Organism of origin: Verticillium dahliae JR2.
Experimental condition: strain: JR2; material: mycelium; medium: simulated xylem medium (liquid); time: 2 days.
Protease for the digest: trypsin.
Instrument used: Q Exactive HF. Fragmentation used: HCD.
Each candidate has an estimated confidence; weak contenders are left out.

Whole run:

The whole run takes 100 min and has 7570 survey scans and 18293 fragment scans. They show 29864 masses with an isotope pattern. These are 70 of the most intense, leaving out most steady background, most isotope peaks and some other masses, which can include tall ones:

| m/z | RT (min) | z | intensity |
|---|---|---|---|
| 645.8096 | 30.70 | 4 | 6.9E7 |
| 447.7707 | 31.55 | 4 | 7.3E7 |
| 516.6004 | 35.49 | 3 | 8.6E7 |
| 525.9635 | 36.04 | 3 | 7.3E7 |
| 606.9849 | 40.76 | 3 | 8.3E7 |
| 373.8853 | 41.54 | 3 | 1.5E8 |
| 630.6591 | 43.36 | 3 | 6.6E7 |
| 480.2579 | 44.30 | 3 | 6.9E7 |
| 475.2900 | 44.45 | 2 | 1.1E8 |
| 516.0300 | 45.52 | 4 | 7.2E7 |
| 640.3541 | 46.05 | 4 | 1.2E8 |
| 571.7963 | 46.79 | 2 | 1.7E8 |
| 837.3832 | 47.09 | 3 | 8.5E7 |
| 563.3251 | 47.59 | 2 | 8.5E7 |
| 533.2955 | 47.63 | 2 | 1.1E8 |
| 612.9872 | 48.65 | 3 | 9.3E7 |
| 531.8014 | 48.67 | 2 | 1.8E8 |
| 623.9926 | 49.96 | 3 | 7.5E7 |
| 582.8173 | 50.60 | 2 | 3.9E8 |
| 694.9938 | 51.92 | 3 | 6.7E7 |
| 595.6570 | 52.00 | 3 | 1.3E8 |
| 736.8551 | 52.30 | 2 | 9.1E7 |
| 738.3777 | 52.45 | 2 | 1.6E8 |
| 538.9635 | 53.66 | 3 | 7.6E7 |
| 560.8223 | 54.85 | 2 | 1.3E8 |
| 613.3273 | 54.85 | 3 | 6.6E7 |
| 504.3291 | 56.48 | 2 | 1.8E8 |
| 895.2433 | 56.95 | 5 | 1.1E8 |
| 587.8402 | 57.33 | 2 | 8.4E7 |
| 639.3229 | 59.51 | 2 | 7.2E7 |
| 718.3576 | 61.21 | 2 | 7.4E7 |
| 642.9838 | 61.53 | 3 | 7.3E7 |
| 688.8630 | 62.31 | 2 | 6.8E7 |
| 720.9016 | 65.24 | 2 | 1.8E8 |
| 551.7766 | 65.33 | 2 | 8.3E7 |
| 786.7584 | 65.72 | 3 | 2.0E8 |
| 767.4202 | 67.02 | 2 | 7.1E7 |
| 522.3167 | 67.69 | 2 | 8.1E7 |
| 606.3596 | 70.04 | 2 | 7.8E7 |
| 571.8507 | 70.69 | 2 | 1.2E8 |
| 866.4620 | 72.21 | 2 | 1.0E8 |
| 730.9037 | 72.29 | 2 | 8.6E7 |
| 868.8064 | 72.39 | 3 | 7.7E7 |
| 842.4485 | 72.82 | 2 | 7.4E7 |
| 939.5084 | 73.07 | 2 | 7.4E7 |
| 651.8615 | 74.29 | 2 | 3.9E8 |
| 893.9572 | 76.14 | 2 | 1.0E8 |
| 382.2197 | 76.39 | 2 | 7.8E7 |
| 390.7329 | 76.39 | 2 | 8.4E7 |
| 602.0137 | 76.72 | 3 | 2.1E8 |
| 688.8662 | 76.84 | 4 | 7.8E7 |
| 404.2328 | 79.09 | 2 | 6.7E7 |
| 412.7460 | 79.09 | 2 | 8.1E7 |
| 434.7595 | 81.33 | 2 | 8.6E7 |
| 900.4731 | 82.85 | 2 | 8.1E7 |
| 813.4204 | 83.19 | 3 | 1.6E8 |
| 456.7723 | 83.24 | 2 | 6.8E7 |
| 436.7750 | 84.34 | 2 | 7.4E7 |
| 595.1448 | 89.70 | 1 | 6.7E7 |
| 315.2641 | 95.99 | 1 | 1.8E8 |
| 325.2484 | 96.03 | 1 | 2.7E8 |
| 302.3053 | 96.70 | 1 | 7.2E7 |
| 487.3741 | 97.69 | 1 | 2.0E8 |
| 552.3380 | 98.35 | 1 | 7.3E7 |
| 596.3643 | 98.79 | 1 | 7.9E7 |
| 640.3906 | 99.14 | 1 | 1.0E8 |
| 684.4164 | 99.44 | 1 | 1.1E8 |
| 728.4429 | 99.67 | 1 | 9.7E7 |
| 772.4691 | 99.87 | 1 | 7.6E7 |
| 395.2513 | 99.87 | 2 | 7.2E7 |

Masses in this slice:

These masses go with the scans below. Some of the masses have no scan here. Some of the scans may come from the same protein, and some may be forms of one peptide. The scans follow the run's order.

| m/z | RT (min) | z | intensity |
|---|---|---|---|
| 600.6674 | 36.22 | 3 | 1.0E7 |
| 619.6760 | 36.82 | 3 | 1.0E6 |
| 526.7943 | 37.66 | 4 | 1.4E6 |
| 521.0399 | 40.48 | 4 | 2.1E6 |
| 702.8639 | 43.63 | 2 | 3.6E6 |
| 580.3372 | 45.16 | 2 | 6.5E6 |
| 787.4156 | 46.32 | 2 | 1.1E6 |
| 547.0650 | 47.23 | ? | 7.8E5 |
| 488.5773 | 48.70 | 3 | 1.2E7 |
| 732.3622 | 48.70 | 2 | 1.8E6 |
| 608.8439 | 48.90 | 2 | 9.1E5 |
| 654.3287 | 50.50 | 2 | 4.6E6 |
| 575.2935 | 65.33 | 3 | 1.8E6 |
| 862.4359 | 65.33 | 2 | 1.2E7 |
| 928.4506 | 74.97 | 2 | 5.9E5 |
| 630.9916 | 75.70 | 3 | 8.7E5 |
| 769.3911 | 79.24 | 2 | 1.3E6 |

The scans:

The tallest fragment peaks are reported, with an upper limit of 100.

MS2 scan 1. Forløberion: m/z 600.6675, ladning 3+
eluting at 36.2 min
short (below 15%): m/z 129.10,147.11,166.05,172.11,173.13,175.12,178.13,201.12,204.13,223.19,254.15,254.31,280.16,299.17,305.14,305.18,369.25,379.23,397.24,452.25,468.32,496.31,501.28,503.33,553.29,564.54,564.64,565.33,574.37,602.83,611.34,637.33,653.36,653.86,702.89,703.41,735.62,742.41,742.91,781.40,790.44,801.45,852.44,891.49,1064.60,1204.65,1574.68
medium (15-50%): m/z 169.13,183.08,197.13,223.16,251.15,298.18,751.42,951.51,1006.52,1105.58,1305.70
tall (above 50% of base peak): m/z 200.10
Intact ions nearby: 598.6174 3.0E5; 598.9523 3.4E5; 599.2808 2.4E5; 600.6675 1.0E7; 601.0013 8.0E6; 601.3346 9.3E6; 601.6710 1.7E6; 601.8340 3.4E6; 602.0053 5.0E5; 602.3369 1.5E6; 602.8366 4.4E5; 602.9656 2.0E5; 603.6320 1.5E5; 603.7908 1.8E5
Putative IDs:
- AQVPVTVVDTSEASLKR [high, 99%]
Fragment matches: int VP-CO = 169.13, a2 = 172.11, int VT-CO = 173.13, y1 = 175.12, b2-NH3 = 183.08, int VP = 197.13, b2 = 200.10, int VT = 201.12, int PVT-H2O = 280.16, int PVT = 298.18, b3 = 299.17, int VPVT = 397.24, int PVTVV = 496.31, y4 = 503.33, y10++ = 553.29, y5 = 574.37, y11++ = 602.83, int PVTVVD = 611.34, y12++ = 653.36, y12++ isotope = 653.86, y13++ = 702.89, y6 = 703.41, y14-H2O++ = 742.41, y14-NH3++ = 742.91, y14++ = 751.42, y7 = 790.44, y8 = 891.49, y9 = 1006.52, y10 = 1105.58, y11 = 1204.65, y12 = 1305.70

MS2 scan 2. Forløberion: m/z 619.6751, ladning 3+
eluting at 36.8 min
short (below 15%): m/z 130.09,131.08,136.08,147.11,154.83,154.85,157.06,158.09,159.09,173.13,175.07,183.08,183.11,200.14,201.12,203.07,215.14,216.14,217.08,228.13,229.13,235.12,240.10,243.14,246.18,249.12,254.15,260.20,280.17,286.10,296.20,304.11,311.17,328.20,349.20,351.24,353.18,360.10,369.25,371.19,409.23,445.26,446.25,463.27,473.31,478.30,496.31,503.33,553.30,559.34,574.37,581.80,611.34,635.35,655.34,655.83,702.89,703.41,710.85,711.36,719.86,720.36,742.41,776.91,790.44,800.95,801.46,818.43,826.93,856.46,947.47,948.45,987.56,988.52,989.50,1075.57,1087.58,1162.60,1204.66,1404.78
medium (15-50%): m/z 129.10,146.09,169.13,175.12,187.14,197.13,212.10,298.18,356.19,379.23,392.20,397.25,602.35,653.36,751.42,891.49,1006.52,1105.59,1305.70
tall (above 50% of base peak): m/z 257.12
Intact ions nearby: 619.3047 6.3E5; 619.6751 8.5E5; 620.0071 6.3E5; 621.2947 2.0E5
Against scan 1, the neutral mass is about 57.02 Da heavier. Recurring here: that scan's y8, y9, y10, y10++, y11, y12, y13++ and y14++. Shifted by that mass: that scan's b2 to 257.12, b3 to 356.19.
Putative IDs:
- [+57.0215]-AQVPVTVVDTSEASLKR [medium, 70%]
- something else [very low, 30%]
Fragment matches: y1-NH3 = 158.09, int VP-CO = 169.13, int VT-CO = 173.13, y1 = 175.12, int VT-H2O = 183.11, int VP = 197.13, y3-NH3++ = 200.14, int VT = 201.12, int DT = 217.08, int QV = 228.13, a2 = 229.13, b2-NH3 = 240.10, b2 = 257.12, int PVT-H2O = 280.17, int DTS-H2O = 286.10, int VPV = 296.20, int PVT = 298.18, int DTS = 304.11, a3 = 328.20, b3 = 356.19, int VPVT = 397.25, y8++ = 446.25, int PVTVV = 496.31, y4 = 503.33, y10++ = 553.30, y5 = 574.37, int PVTVVD = 611.34, b6-H2O = 635.35, y13++ = 702.89, y6 = 703.41, y14-H2O++ = 742.41, y14++ = 751.42, y7 = 790.44, y15++ = 800.95, y16-NH3++ = 856.46, y8 = 891.49, y9-NH3 = 989.50, y9 = 1006.52, y10-H2O = 1087.58, y10 = 1105.59, y11 = 1204.66, y12 = 1305.70, y13 = 1404.78

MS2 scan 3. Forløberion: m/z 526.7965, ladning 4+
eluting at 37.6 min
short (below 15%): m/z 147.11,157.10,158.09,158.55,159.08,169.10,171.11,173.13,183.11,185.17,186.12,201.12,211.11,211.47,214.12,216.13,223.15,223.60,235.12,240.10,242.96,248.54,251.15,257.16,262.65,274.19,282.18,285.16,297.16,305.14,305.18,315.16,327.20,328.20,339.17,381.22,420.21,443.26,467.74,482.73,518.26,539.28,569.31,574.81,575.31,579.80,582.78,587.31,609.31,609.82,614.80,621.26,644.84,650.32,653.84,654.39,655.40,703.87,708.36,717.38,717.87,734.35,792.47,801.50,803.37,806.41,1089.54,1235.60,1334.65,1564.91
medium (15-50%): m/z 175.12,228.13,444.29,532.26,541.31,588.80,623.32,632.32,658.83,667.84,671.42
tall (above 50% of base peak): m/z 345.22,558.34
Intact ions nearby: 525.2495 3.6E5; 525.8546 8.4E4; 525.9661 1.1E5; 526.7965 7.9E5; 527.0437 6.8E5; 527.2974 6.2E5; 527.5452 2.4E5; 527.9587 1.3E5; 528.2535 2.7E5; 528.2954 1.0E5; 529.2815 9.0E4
Putative IDs:
- VGASKPHEQELSAVINVAVR [high, 99%]
Fragment matches: b2 = 157.10, y1-NH3 = 158.09, int AS = 159.08, int AV = 171.11, int LS-CO = 173.13, y1 = 175.12, int LS-H2O = 183.11, int NV-CO = 186.12, int LS = 201.12, int NV = 214.12, int SK = 216.13, b3 = 228.13, int PH = 235.12, y2-NH3 = 257.16, y2 = 274.19, int NVA = 285.16, b4-H2O = 297.16, b4 = 315.16, int VIN = 327.20, y3-NH3 = 328.20, y3 = 345.22, b5 = 443.26, y4 = 444.29, b9++ = 467.74, b10++ = 532.26, y5-NH3 = 541.31, y5 = 558.34, b11-H2O++ = 579.80, b17+++ = 587.31, b11++ = 588.80, int PHEQE = 621.26, b12-H2O++ = 623.32, b12++ = 632.32, b13-H2O++ = 658.83, b13++ = 667.84, y6 = 671.42, b14++ = 717.38, int PHEQEL = 734.35, b8 = 806.41

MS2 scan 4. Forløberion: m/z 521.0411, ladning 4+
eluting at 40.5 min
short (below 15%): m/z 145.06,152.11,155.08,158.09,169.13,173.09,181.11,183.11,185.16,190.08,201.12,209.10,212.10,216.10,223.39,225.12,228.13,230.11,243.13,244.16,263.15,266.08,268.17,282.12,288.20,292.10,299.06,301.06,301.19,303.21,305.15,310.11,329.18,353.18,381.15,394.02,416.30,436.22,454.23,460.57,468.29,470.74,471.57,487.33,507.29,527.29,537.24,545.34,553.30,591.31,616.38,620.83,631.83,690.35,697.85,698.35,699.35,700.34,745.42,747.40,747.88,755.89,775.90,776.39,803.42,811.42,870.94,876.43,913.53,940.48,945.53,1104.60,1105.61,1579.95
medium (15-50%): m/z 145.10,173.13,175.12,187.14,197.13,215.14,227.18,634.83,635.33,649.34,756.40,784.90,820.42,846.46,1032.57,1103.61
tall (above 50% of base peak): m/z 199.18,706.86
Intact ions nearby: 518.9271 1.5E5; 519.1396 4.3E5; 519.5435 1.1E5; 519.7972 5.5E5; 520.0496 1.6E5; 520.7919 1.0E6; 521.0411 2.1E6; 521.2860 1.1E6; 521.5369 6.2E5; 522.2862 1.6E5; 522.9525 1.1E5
Putative IDs:
- LILTAGVN[+0.9840]GHASVTEEALKR as its M+1 isotope [fairly high, 90%]
Fragment matches: int TA-CO = 145.10, int TA-H2O = 155.08, y1-NH3 = 158.09, int TA = 173.09, int VT-CO = 173.13, y1 = 175.12, int HA-CO = 181.11, int VT-H2O = 183.11, int LT-CO = 187.14, int LT-H2O = 197.13, a2 = 199.18, int VT = 201.12, int HA = 209.10, int TAG-H2O = 212.10, int LT = 215.14, b2 = 227.18, int AGV = 228.13, int TAG = 230.11, y2 = 303.21, int N[+0.9840]GH = 310.11, int TAGV = 329.18, int N[+0.9840]GHA = 381.15, y3 = 416.30, y13+++ = 471.57, y4 = 487.33, y5 = 616.38, y11++ = 620.83, y12++ = 649.34, y13-H2O++ = 697.85, y13-NH3++ = 698.35, y13++ = 706.86, y6 = 745.42, y14-H2O++ = 747.40, y14-NH3++ = 747.88, y14++ = 756.40, y15-H2O++ = 775.90, y15-NH3++ = 776.39, y15++ = 784.90, y16-H2O++ = 811.42, y16++ = 820.42, y7 = 846.46, y17++ = 870.94, y8 = 945.53, y9 = 1032.57, y10 = 1103.61

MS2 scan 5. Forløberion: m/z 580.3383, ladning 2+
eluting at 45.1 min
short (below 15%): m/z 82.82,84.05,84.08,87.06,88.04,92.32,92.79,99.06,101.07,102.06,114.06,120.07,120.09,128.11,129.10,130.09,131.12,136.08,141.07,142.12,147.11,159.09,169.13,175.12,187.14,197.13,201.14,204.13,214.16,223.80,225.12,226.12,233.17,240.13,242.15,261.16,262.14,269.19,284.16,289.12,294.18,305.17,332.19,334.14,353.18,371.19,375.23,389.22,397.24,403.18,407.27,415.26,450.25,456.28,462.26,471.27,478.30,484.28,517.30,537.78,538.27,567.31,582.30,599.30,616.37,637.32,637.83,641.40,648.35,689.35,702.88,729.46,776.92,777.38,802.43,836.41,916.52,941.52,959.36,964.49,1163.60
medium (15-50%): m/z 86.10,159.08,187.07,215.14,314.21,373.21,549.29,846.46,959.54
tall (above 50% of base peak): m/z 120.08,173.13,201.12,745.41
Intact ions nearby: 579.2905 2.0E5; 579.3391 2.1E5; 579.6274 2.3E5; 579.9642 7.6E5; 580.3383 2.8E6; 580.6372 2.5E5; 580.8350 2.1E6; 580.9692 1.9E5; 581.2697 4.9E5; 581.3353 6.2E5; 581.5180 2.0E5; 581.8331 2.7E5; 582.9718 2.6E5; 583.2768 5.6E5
Putative IDs:
- SLLTPVSSLDK [fairly high, 90%]
Fragment matches: K-NH3 immonium = 84.08, L/I immonium = 86.10, D immonium = 88.04, y1-H2O = 129.10, y1-NH3 = 130.09, y1 = 147.11, int PV-CO = 169.13, a2 = 173.13, int LT-CO = 187.14, int PV = 197.13, b2 = 201.12, int LT = 215.14, y2 = 262.14, int PVS = 284.16, b3 = 314.21, int PVSS = 371.19, y7++ = 373.21, y3 = 375.23, b4-H2O = 397.24, int SSLD = 403.18, b4 = 415.26, y4 = 462.26, y9-H2O++ = 471.27, int PVSSL = 484.28, y5 = 549.29, int PVSSLD = 599.30, y6 = 648.35, y7 = 745.41, y8 = 846.46, y9-H2O = 941.52, y9 = 959.54

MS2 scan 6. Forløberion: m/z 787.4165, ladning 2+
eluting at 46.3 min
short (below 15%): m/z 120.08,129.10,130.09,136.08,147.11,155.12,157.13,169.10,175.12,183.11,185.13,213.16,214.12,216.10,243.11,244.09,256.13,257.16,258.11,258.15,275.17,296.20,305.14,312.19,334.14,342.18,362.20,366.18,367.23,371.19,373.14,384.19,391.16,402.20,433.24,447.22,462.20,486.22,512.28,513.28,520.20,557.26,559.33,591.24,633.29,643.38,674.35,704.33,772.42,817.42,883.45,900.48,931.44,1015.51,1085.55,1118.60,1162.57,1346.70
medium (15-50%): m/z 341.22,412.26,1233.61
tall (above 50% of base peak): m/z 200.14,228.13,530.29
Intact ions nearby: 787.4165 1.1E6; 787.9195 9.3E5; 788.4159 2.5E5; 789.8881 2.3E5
Putative IDs:
- [+57.0215]-AVIAFDQEIPASQK [medium, 75%]
- something else [very low, 25%]
Fragment matches: F immonium = 120.08, y1-H2O = 129.10, y1-NH3 = 130.09, y1 = 147.11, int IA-CO = 157.13, int PA = 169.10, int IA = 185.13, a2 = 200.14, int VI = 213.16, int SQ = 216.10, b2 = 228.13, int DQ = 244.09, int PAS = 256.13, y2-H2O = 257.16, int QE = 258.11, y2-NH3 = 258.15, y2 = 275.17, int AFD = 334.14, b3 = 341.22, y3 = 362.20, int QEI = 371.19, int DQE = 373.14, int PASQ = 384.19, int FDQ = 391.16, b4 = 412.26, y4 = 433.24, int IAFD = 447.22, int AFDQ = 462.20, int DQEI = 486.22, y5-H2O = 512.28, int FDQE = 520.20, y5 = 530.29, b5 = 559.33, y6 = 643.38, b6 = 674.35, y7 = 772.42, y8-NH3 = 883.45, y8 = 900.48, b8 = 931.44, y9 = 1015.51, y10 = 1162.57, y11 = 1233.61, y12 = 1346.70

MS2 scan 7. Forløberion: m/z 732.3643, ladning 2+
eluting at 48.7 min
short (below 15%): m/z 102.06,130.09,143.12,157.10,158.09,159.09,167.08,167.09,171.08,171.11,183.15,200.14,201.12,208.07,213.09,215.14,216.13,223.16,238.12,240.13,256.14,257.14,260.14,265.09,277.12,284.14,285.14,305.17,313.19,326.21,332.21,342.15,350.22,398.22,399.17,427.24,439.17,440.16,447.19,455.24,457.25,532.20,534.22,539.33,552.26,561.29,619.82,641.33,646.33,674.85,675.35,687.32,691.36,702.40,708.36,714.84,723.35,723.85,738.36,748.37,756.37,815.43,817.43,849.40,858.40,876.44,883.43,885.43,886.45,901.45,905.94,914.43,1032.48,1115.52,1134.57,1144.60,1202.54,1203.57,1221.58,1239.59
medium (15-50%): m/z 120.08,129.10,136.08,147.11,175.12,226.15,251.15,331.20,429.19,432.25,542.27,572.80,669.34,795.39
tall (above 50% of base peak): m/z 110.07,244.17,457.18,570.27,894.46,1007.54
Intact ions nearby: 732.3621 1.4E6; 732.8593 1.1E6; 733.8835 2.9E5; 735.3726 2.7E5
Putative IDs:
- DGFHLVSFETSPK [high, 99%]
Fragment matches: E immonium = 102.06, H immonium = 110.07, F immonium = 120.08, y1-H2O = 129.10, y1-NH3 = 130.09, y1 = 147.11, int HL-CO = 223.16, y2-H2O = 226.15, y2 = 244.17, int HL = 251.15, int FH-CO = 257.14, int FE = 277.12, int FH = 285.14, y3-H2O = 313.19, y3 = 331.20, int GFH = 342.15, int HLV = 350.22, int FHL = 398.22, a4 = 429.19, y4 = 432.25, b4-H2O = 439.17, int GFHL = 455.24, b4 = 457.18, a5 = 542.27, b5-H2O = 552.26, y5 = 561.29, b5 = 570.27, y10++ = 572.80, b6 = 669.34, y12++ = 674.85, y12++ isotope = 675.35, p-H2O++ = 723.35, p-NH3++ = 723.85, b7-H2O = 738.36, b7 = 756.37, y7 = 795.39, y8-H2O = 876.44, b8-H2O = 885.43, y8 = 894.46, y9 = 1007.54, b9 = 1032.48, b10-H2O = 1115.52, y10 = 1144.60, b11-H2O = 1202.54

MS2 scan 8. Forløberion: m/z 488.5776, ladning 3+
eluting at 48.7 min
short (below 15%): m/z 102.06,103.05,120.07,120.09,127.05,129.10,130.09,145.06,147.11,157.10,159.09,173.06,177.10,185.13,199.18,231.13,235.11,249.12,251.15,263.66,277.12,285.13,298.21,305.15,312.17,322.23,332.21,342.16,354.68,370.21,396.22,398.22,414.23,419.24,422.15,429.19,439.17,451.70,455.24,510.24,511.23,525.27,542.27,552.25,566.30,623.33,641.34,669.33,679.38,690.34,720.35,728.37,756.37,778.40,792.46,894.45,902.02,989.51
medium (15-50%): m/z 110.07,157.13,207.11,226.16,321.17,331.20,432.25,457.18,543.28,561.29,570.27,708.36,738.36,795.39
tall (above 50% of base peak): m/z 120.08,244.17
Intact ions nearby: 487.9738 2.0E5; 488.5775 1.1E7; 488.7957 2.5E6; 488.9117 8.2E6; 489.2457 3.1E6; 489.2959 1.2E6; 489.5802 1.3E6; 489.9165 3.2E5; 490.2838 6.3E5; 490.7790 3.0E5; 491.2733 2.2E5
Same neutral mass as scan 7, at another charge and at about the same time. Shared peaks include that scan's b7, y1, y2, y3, y4, y5, y7 and y8.
Putative IDs:
- DGFHLVSFETSPK [high, 99%]
Fragment matches: E immonium = 102.06, H immonium = 110.07, F immonium = 120.08, y1-H2O = 129.10, y1-NH3 = 130.09, a2 = 145.06, y1 = 147.11, y3-H2O++ = 157.10, b2 = 173.06, int SF-CO = 207.11, y2-H2O = 226.16, int SF = 235.11, y2 = 244.17, int FE-CO = 249.12, int HL = 251.15, int FE = 277.12, int FH = 285.13, y3 = 331.20, int GFH = 342.16, y6++ = 354.68, int FHL = 398.22, y4-H2O = 414.23, a4 = 429.19, y4 = 432.25, b4-H2O = 439.17, int GFHL = 455.24, b4 = 457.18, a5 = 542.27, y5-H2O = 543.28, b5-H2O = 552.25, y5 = 561.29, b5 = 570.27, a6 = 641.34, b6 = 669.33, y6-H2O = 690.34, y6 = 708.36, b7-H2O = 738.36, b7 = 756.37, y7 = 795.39, y8 = 894.45

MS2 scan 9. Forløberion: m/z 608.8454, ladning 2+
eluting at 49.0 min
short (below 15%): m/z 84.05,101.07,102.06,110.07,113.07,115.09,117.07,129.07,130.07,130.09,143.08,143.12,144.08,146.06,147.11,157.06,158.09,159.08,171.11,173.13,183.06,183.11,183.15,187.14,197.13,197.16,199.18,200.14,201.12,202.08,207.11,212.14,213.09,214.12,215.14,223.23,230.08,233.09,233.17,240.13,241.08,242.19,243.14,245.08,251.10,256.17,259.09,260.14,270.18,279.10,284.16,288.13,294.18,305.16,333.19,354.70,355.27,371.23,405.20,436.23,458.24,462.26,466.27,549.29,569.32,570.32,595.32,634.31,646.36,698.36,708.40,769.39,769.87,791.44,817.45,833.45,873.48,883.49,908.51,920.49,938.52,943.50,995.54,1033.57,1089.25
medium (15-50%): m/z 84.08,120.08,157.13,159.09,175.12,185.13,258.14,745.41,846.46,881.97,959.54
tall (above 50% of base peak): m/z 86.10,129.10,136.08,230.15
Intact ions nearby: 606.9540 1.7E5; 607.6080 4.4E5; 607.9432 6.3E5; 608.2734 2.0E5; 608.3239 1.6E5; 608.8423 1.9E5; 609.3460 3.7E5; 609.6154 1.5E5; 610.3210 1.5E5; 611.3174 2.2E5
Compared with scan 5, the neutral mass is about 57.01 Da heavier. The peaks in common include scan 5's y1, y4, y5, y7, y8 and y9. Moved by the same mass: scan 5's b2 to 258.14, b3 to 371.23.
Putative IDs:
- [+57.0215]-SLLTPVSSLDK [medium, 70%]
- something else [very low, 30%]
Fragment matches: K-NH3 immonium = 84.08, L/I immonium = 86.10, a1 = 117.07, y1-H2O = 129.10, y1-NH3 = 130.09, y1 = 147.11, a2 = 230.15, b2-H2O = 240.13, b2 = 258.14, b3 = 371.23, y4 = 462.26, y5 = 549.29, y7 = 745.41, y8 = 846.46, y9 = 959.54

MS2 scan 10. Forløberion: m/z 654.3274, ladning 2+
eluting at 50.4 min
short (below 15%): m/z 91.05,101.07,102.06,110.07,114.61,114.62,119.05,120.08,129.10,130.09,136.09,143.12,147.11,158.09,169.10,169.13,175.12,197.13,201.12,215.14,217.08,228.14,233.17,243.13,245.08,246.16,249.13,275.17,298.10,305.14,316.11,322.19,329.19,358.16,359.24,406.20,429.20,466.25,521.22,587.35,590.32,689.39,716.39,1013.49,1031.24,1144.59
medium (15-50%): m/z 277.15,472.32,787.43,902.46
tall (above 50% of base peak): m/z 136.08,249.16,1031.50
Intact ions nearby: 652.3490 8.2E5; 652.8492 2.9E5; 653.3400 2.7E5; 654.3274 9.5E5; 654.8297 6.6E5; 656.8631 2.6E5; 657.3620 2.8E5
Putative IDs:
- YLEDAEDLIAR [high, 99%]
Fragment matches: E immonium = 102.06, Y immonium = 136.08, y1-NH3 = 158.09, y1 = 175.12, int LE-CO = 215.14, int ED-CO = 217.08, int LE = 243.13, int ED = 245.08, y2 = 246.16, a2 = 249.16, b2 = 277.15, int EDA-H2O = 298.10, int EDA = 316.11, int LED = 358.16, y3 = 359.24, b3 = 406.20, int LEDA = 429.20, y4 = 472.32, b4 = 521.22, y5 = 587.35, y6 = 716.39, y7 = 787.43, y8 = 902.46, y9-H2O = 1013.49, y9 = 1031.50, y10 = 1144.59

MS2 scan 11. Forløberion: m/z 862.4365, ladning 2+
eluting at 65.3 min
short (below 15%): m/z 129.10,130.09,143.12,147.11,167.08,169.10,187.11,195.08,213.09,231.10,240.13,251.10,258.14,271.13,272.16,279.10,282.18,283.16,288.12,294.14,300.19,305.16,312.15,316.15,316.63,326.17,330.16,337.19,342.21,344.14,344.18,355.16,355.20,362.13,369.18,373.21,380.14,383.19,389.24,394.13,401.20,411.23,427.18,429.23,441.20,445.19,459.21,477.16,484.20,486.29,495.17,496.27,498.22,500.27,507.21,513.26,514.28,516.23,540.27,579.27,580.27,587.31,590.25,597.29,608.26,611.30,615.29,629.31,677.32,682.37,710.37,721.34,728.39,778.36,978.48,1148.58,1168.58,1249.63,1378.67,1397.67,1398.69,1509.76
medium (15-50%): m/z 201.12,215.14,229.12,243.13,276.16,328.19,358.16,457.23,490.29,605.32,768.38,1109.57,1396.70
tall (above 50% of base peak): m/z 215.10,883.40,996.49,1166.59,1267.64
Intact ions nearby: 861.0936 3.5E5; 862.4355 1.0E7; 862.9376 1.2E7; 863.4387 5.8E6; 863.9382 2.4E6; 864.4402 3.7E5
Putative IDs:
- VDLETGIIDYDTLEK [high, 99%]
Fragment matches: y1-H2O = 129.10, y1-NH3 = 130.09, y1 = 147.11, a2 = 187.11, int DL-CO = 201.12, int ET-H2O = 213.09, b2 = 215.10, int TL = 215.14, int DL = 229.12, int ET = 231.10, int LE = 243.13, int DY-CO = 251.10, y2-H2O = 258.14, int TGI = 272.16, y2 = 276.16, int DY = 279.10, int ETG = 288.12, a3 = 300.19, int LET-H2O = 326.17, b3 = 328.19, int IID = 342.21, int LET = 344.18, int DLE = 358.16, int YDT-H2O = 362.13, int YDT = 380.14, y3 = 389.24, int DYD = 394.13, int LETG = 401.20, a4 = 429.23, b4 = 457.23, int DLET = 459.21, y4 = 490.29, int DYDT = 495.17, int IDYD = 507.21, b5-H2O = 540.27, y5-H2O = 587.31, b6-H2O = 597.29, y5 = 605.32, b6 = 615.29, b7-H2O = 710.37, b7 = 728.39, y6 = 768.38, y7 = 883.40, y8-H2O = 978.48, y8 = 996.49, y9 = 1109.57, y10-H2O = 1148.58, y10 = 1166.59, y11-H2O = 1249.63, y11 = 1267.64, y12-H2O = 1378.67, y12 = 1396.70, y13 = 1509.76

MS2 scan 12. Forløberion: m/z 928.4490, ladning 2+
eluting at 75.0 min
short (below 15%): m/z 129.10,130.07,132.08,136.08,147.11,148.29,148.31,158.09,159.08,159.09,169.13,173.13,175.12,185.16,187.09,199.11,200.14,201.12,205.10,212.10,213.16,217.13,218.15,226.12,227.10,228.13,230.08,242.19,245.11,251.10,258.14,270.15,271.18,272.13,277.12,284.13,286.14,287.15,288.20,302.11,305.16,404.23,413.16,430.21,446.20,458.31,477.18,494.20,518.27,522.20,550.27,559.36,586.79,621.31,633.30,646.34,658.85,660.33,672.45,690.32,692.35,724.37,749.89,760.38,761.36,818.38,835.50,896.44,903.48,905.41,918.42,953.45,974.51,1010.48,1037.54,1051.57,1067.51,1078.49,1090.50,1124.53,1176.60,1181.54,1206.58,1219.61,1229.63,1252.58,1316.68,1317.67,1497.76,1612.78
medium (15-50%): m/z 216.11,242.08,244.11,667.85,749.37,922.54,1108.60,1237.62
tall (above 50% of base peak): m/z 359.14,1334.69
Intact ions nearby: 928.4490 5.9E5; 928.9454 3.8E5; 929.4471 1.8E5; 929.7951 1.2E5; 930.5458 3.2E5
Putative IDs:
- GWDYPEGESYLTGLLR [high, 99%]
Fragment matches: Y immonium = 136.08, y1-NH3 = 158.09, int TG = 159.08, W immonium = 159.09, y1 = 175.12, int PE-CO = 199.11, a2 = 216.11, int PE = 227.10, b2 = 244.11, int SY = 251.10, y2-NH3 = 271.18, int PEG = 284.13, y2 = 288.20, int WD = 302.11, b3 = 359.14, y4 = 458.31, a4 = 494.20, b4 = 522.20, y5 = 559.36, y12-H2O++ = 658.85, y12++ = 667.85, y6 = 672.45, y13++ = 749.37, y7 = 835.50, y8 = 922.54, y9 = 1051.57, y10 = 1108.60, y12-H2O = 1316.68, y12-NH3 = 1317.67, y12 = 1334.69, y13 = 1497.76, y14 = 1612.78

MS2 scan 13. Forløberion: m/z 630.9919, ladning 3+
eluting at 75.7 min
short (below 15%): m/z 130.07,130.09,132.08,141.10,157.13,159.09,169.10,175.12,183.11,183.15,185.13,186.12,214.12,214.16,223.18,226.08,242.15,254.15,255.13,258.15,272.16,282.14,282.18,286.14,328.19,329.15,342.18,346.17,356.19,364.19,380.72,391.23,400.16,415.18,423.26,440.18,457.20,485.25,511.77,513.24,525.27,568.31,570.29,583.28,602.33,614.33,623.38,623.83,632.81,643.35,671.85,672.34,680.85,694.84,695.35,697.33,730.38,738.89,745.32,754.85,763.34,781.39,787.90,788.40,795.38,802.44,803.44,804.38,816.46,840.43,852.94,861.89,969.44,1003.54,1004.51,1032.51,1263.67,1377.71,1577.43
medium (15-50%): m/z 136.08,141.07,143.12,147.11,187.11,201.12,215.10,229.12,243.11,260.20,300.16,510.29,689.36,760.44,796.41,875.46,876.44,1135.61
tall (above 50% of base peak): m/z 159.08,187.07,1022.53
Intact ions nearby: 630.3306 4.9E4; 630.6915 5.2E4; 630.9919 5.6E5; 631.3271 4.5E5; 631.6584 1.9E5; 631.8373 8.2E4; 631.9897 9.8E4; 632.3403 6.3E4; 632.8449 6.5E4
Putative IDs:
- DALDVNQIFDHISYLK [high, 99%]
Fragment matches: y1-NH3 = 130.09, Y immonium = 136.08, y1 = 147.11, int AL-CO = 157.13, a2 = 159.08, int IS-H2O = 183.11, int AL = 185.13, int VN-CO = 186.12, b2 = 187.07, int DV-CO = 187.11, int IS = 201.12, int VN = 214.12, int QI-CO = 214.16, int DV = 215.10, int LD = 229.12, int QI = 242.15, int NQ = 243.11, y2 = 260.20, a3 = 272.16, b3-H2O = 282.14, b3 = 300.16, int LDV = 328.19, int DVN = 329.15, int VNQ = 342.18, int ISY-H2O = 346.17, int NQI = 356.19, int ISY = 364.19, y6++ = 380.72, int FDH = 400.16, b4 = 415.18, y3 = 423.26, int DVNQ = 457.20, y4 = 510.29, y8++ = 511.77, int IFDH = 513.24, y9++ = 568.31, y5 = 623.38, y10-NH3++ = 623.83, y11-NH3++ = 680.85, y11++ = 689.36, y12-NH3++ = 730.38, y12++ = 738.89, y6 = 760.44, y13-NH3++ = 787.90, y13-NH3++ isotope = 788.40, y13++ = 796.41, y14++ = 852.94, y7 = 875.46, y8-H2O = 1004.51, y8 = 1022.53, y9 = 1135.61, y10 = 1263.67, y11 = 1377.71

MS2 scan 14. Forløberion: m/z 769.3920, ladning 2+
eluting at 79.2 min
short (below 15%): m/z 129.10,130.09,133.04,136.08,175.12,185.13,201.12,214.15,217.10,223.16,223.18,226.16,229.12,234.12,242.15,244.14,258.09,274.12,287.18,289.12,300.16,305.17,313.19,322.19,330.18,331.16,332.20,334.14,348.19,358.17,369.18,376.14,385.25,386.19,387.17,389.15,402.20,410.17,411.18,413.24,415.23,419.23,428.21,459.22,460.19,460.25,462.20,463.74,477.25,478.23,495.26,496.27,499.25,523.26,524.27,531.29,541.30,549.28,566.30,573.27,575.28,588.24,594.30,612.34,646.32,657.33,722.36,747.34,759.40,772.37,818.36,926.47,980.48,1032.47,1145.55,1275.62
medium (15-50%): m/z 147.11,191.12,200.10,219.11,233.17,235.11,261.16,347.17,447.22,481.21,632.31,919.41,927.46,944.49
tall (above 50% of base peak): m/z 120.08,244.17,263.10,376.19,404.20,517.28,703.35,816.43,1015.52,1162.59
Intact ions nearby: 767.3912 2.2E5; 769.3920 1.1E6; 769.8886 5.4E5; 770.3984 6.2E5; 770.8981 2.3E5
Putative IDs:
- FDIFAQLADIC[+57.0215]PK [high, 99%]
Fragment matches: F immonium = 120.08, y1-H2O = 129.10, y1-NH3 = 130.09, C(cam) immonium = 133.04, y1 = 147.11, int LA = 185.13, int FA-CO = 191.12, int AQ = 200.10, int DI-CO = 201.12, int QL-CO = 214.15, int FA = 219.11, y2-H2O = 226.16, int DI = 229.12, int IF-CO = 233.17, a2 = 235.11, int QL = 242.15, y2 = 244.17, int IF = 261.16, b2 = 263.10, int IC[+57.0215] = 274.12, int LAD = 300.16, int AQL = 313.19, int IFA = 332.20, int FAQ = 347.17, a3 = 348.19, b3-H2O = 358.17, b3 = 376.19, y3-H2O = 386.19, y3-NH3 = 387.17, int DIC[+57.0215] = 389.15, y3 = 404.20, int LADI = 413.24, int QLAD = 428.21, int DIFA = 447.22, int ADIC[+57.0215] = 460.19, int IFAQ = 460.25, y8-H2O++ = 463.74, y4 = 517.28, b4 = 523.26, a5 = 566.30, b5 = 594.30, y5 = 632.31, y6 = 703.35, b6 = 722.36, y7 = 816.43, y8-H2O = 926.47, y8-NH3 = 927.46, y8 = 944.49, y9 = 1015.52, y10 = 1162.59

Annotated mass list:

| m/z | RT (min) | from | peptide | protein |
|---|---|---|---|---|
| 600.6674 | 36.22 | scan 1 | AQVPVTVVDTSEASLKR | 3-hydroxybutyryl-CoA dehydrogenase (A0AA45AJL4) |
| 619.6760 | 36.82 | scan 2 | [+57.0215]-AQVPVTVVDTSEASLKR (uncertain) | 3-hydroxybutyryl-CoA dehydrogenase (A0AA45AJL4), if the peptide is right |
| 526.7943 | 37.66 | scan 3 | VGASKPHEQELSAVINVAVR | Biotin carboxylase (A0AA44WMY0) |
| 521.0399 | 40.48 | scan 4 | LILTAGVN[+0.9840]GHASVTEEALKR as its M+1 isotope | Aminopeptidase (A0AA44WRC2) |
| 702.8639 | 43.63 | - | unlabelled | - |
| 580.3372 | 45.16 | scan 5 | SLLTPVSSLDK | 3-hydroxybutyryl-CoA dehydrogenase (A0AA45AJL4) |
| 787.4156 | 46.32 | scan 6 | [+57.0215]-AVIAFDQEIPASQK (uncertain) | Aminopeptidase (A0AA44WRC2), if the peptide is right |
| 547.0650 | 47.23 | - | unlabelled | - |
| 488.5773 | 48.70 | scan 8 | DGFHLVSFETSPK | Aminopeptidase (A0AA44WRC2) |
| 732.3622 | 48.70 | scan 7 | DGFHLVSFETSPK | Aminopeptidase (A0AA44WRC2) |
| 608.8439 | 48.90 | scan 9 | [+57.0215]-SLLTPVSSLDK (uncertain) | 3-hydroxybutyryl-CoA dehydrogenase (A0AA45AJL4), if the peptide is right |
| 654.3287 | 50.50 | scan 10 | YLEDAEDLIAR | Biotin carboxylase (A0AA44WMY0) |
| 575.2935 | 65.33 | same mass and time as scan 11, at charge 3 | VDLETGIIDYDTLEK | Serine hydroxymethyltransferase (A0A2J8F664) |
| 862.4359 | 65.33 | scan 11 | VDLETGIIDYDTLEK | Serine hydroxymethyltransferase (A0A2J8F664) |
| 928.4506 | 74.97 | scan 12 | GWDYPEGESYLTGLLR | Aminopeptidase (A0AA44WRC2) |
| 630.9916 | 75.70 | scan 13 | DALDVNQIFDHISYLK | Aminopeptidase (A0AA44WRC2) |
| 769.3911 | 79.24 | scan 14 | FDIFAQLADIC[+57.0215]PK | 3-hydroxybutyryl-CoA dehydrogenase (A0AA45AJL4) |

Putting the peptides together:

- Scans 1, 5 and 14: 3 peptides of 3-hydroxybutyryl-CoA dehydrogenase (BJF96_g7162, A0AA45AJL4). These scans cover residues 49-65, 93-103 and 122-134 of its 313 residues. Scans 2 and 9 may belong here too.
- Scans 3 and 10: 2 peptides of Biotin carboxylase (BJF96_g3229, A0AA44WMY0). These scans cover residues 1198-1208 and 1238-1257 of its 2281 residues.
- Scans 4, 7, 8, 12 and 13: 4 peptides of Aminopeptidase (BJF96_g538, A0AA44WRC2). These scans cover residues 193-205, 395-410, 653-668 and 671-690 of its 888 residues. Scan 6 may belong here too.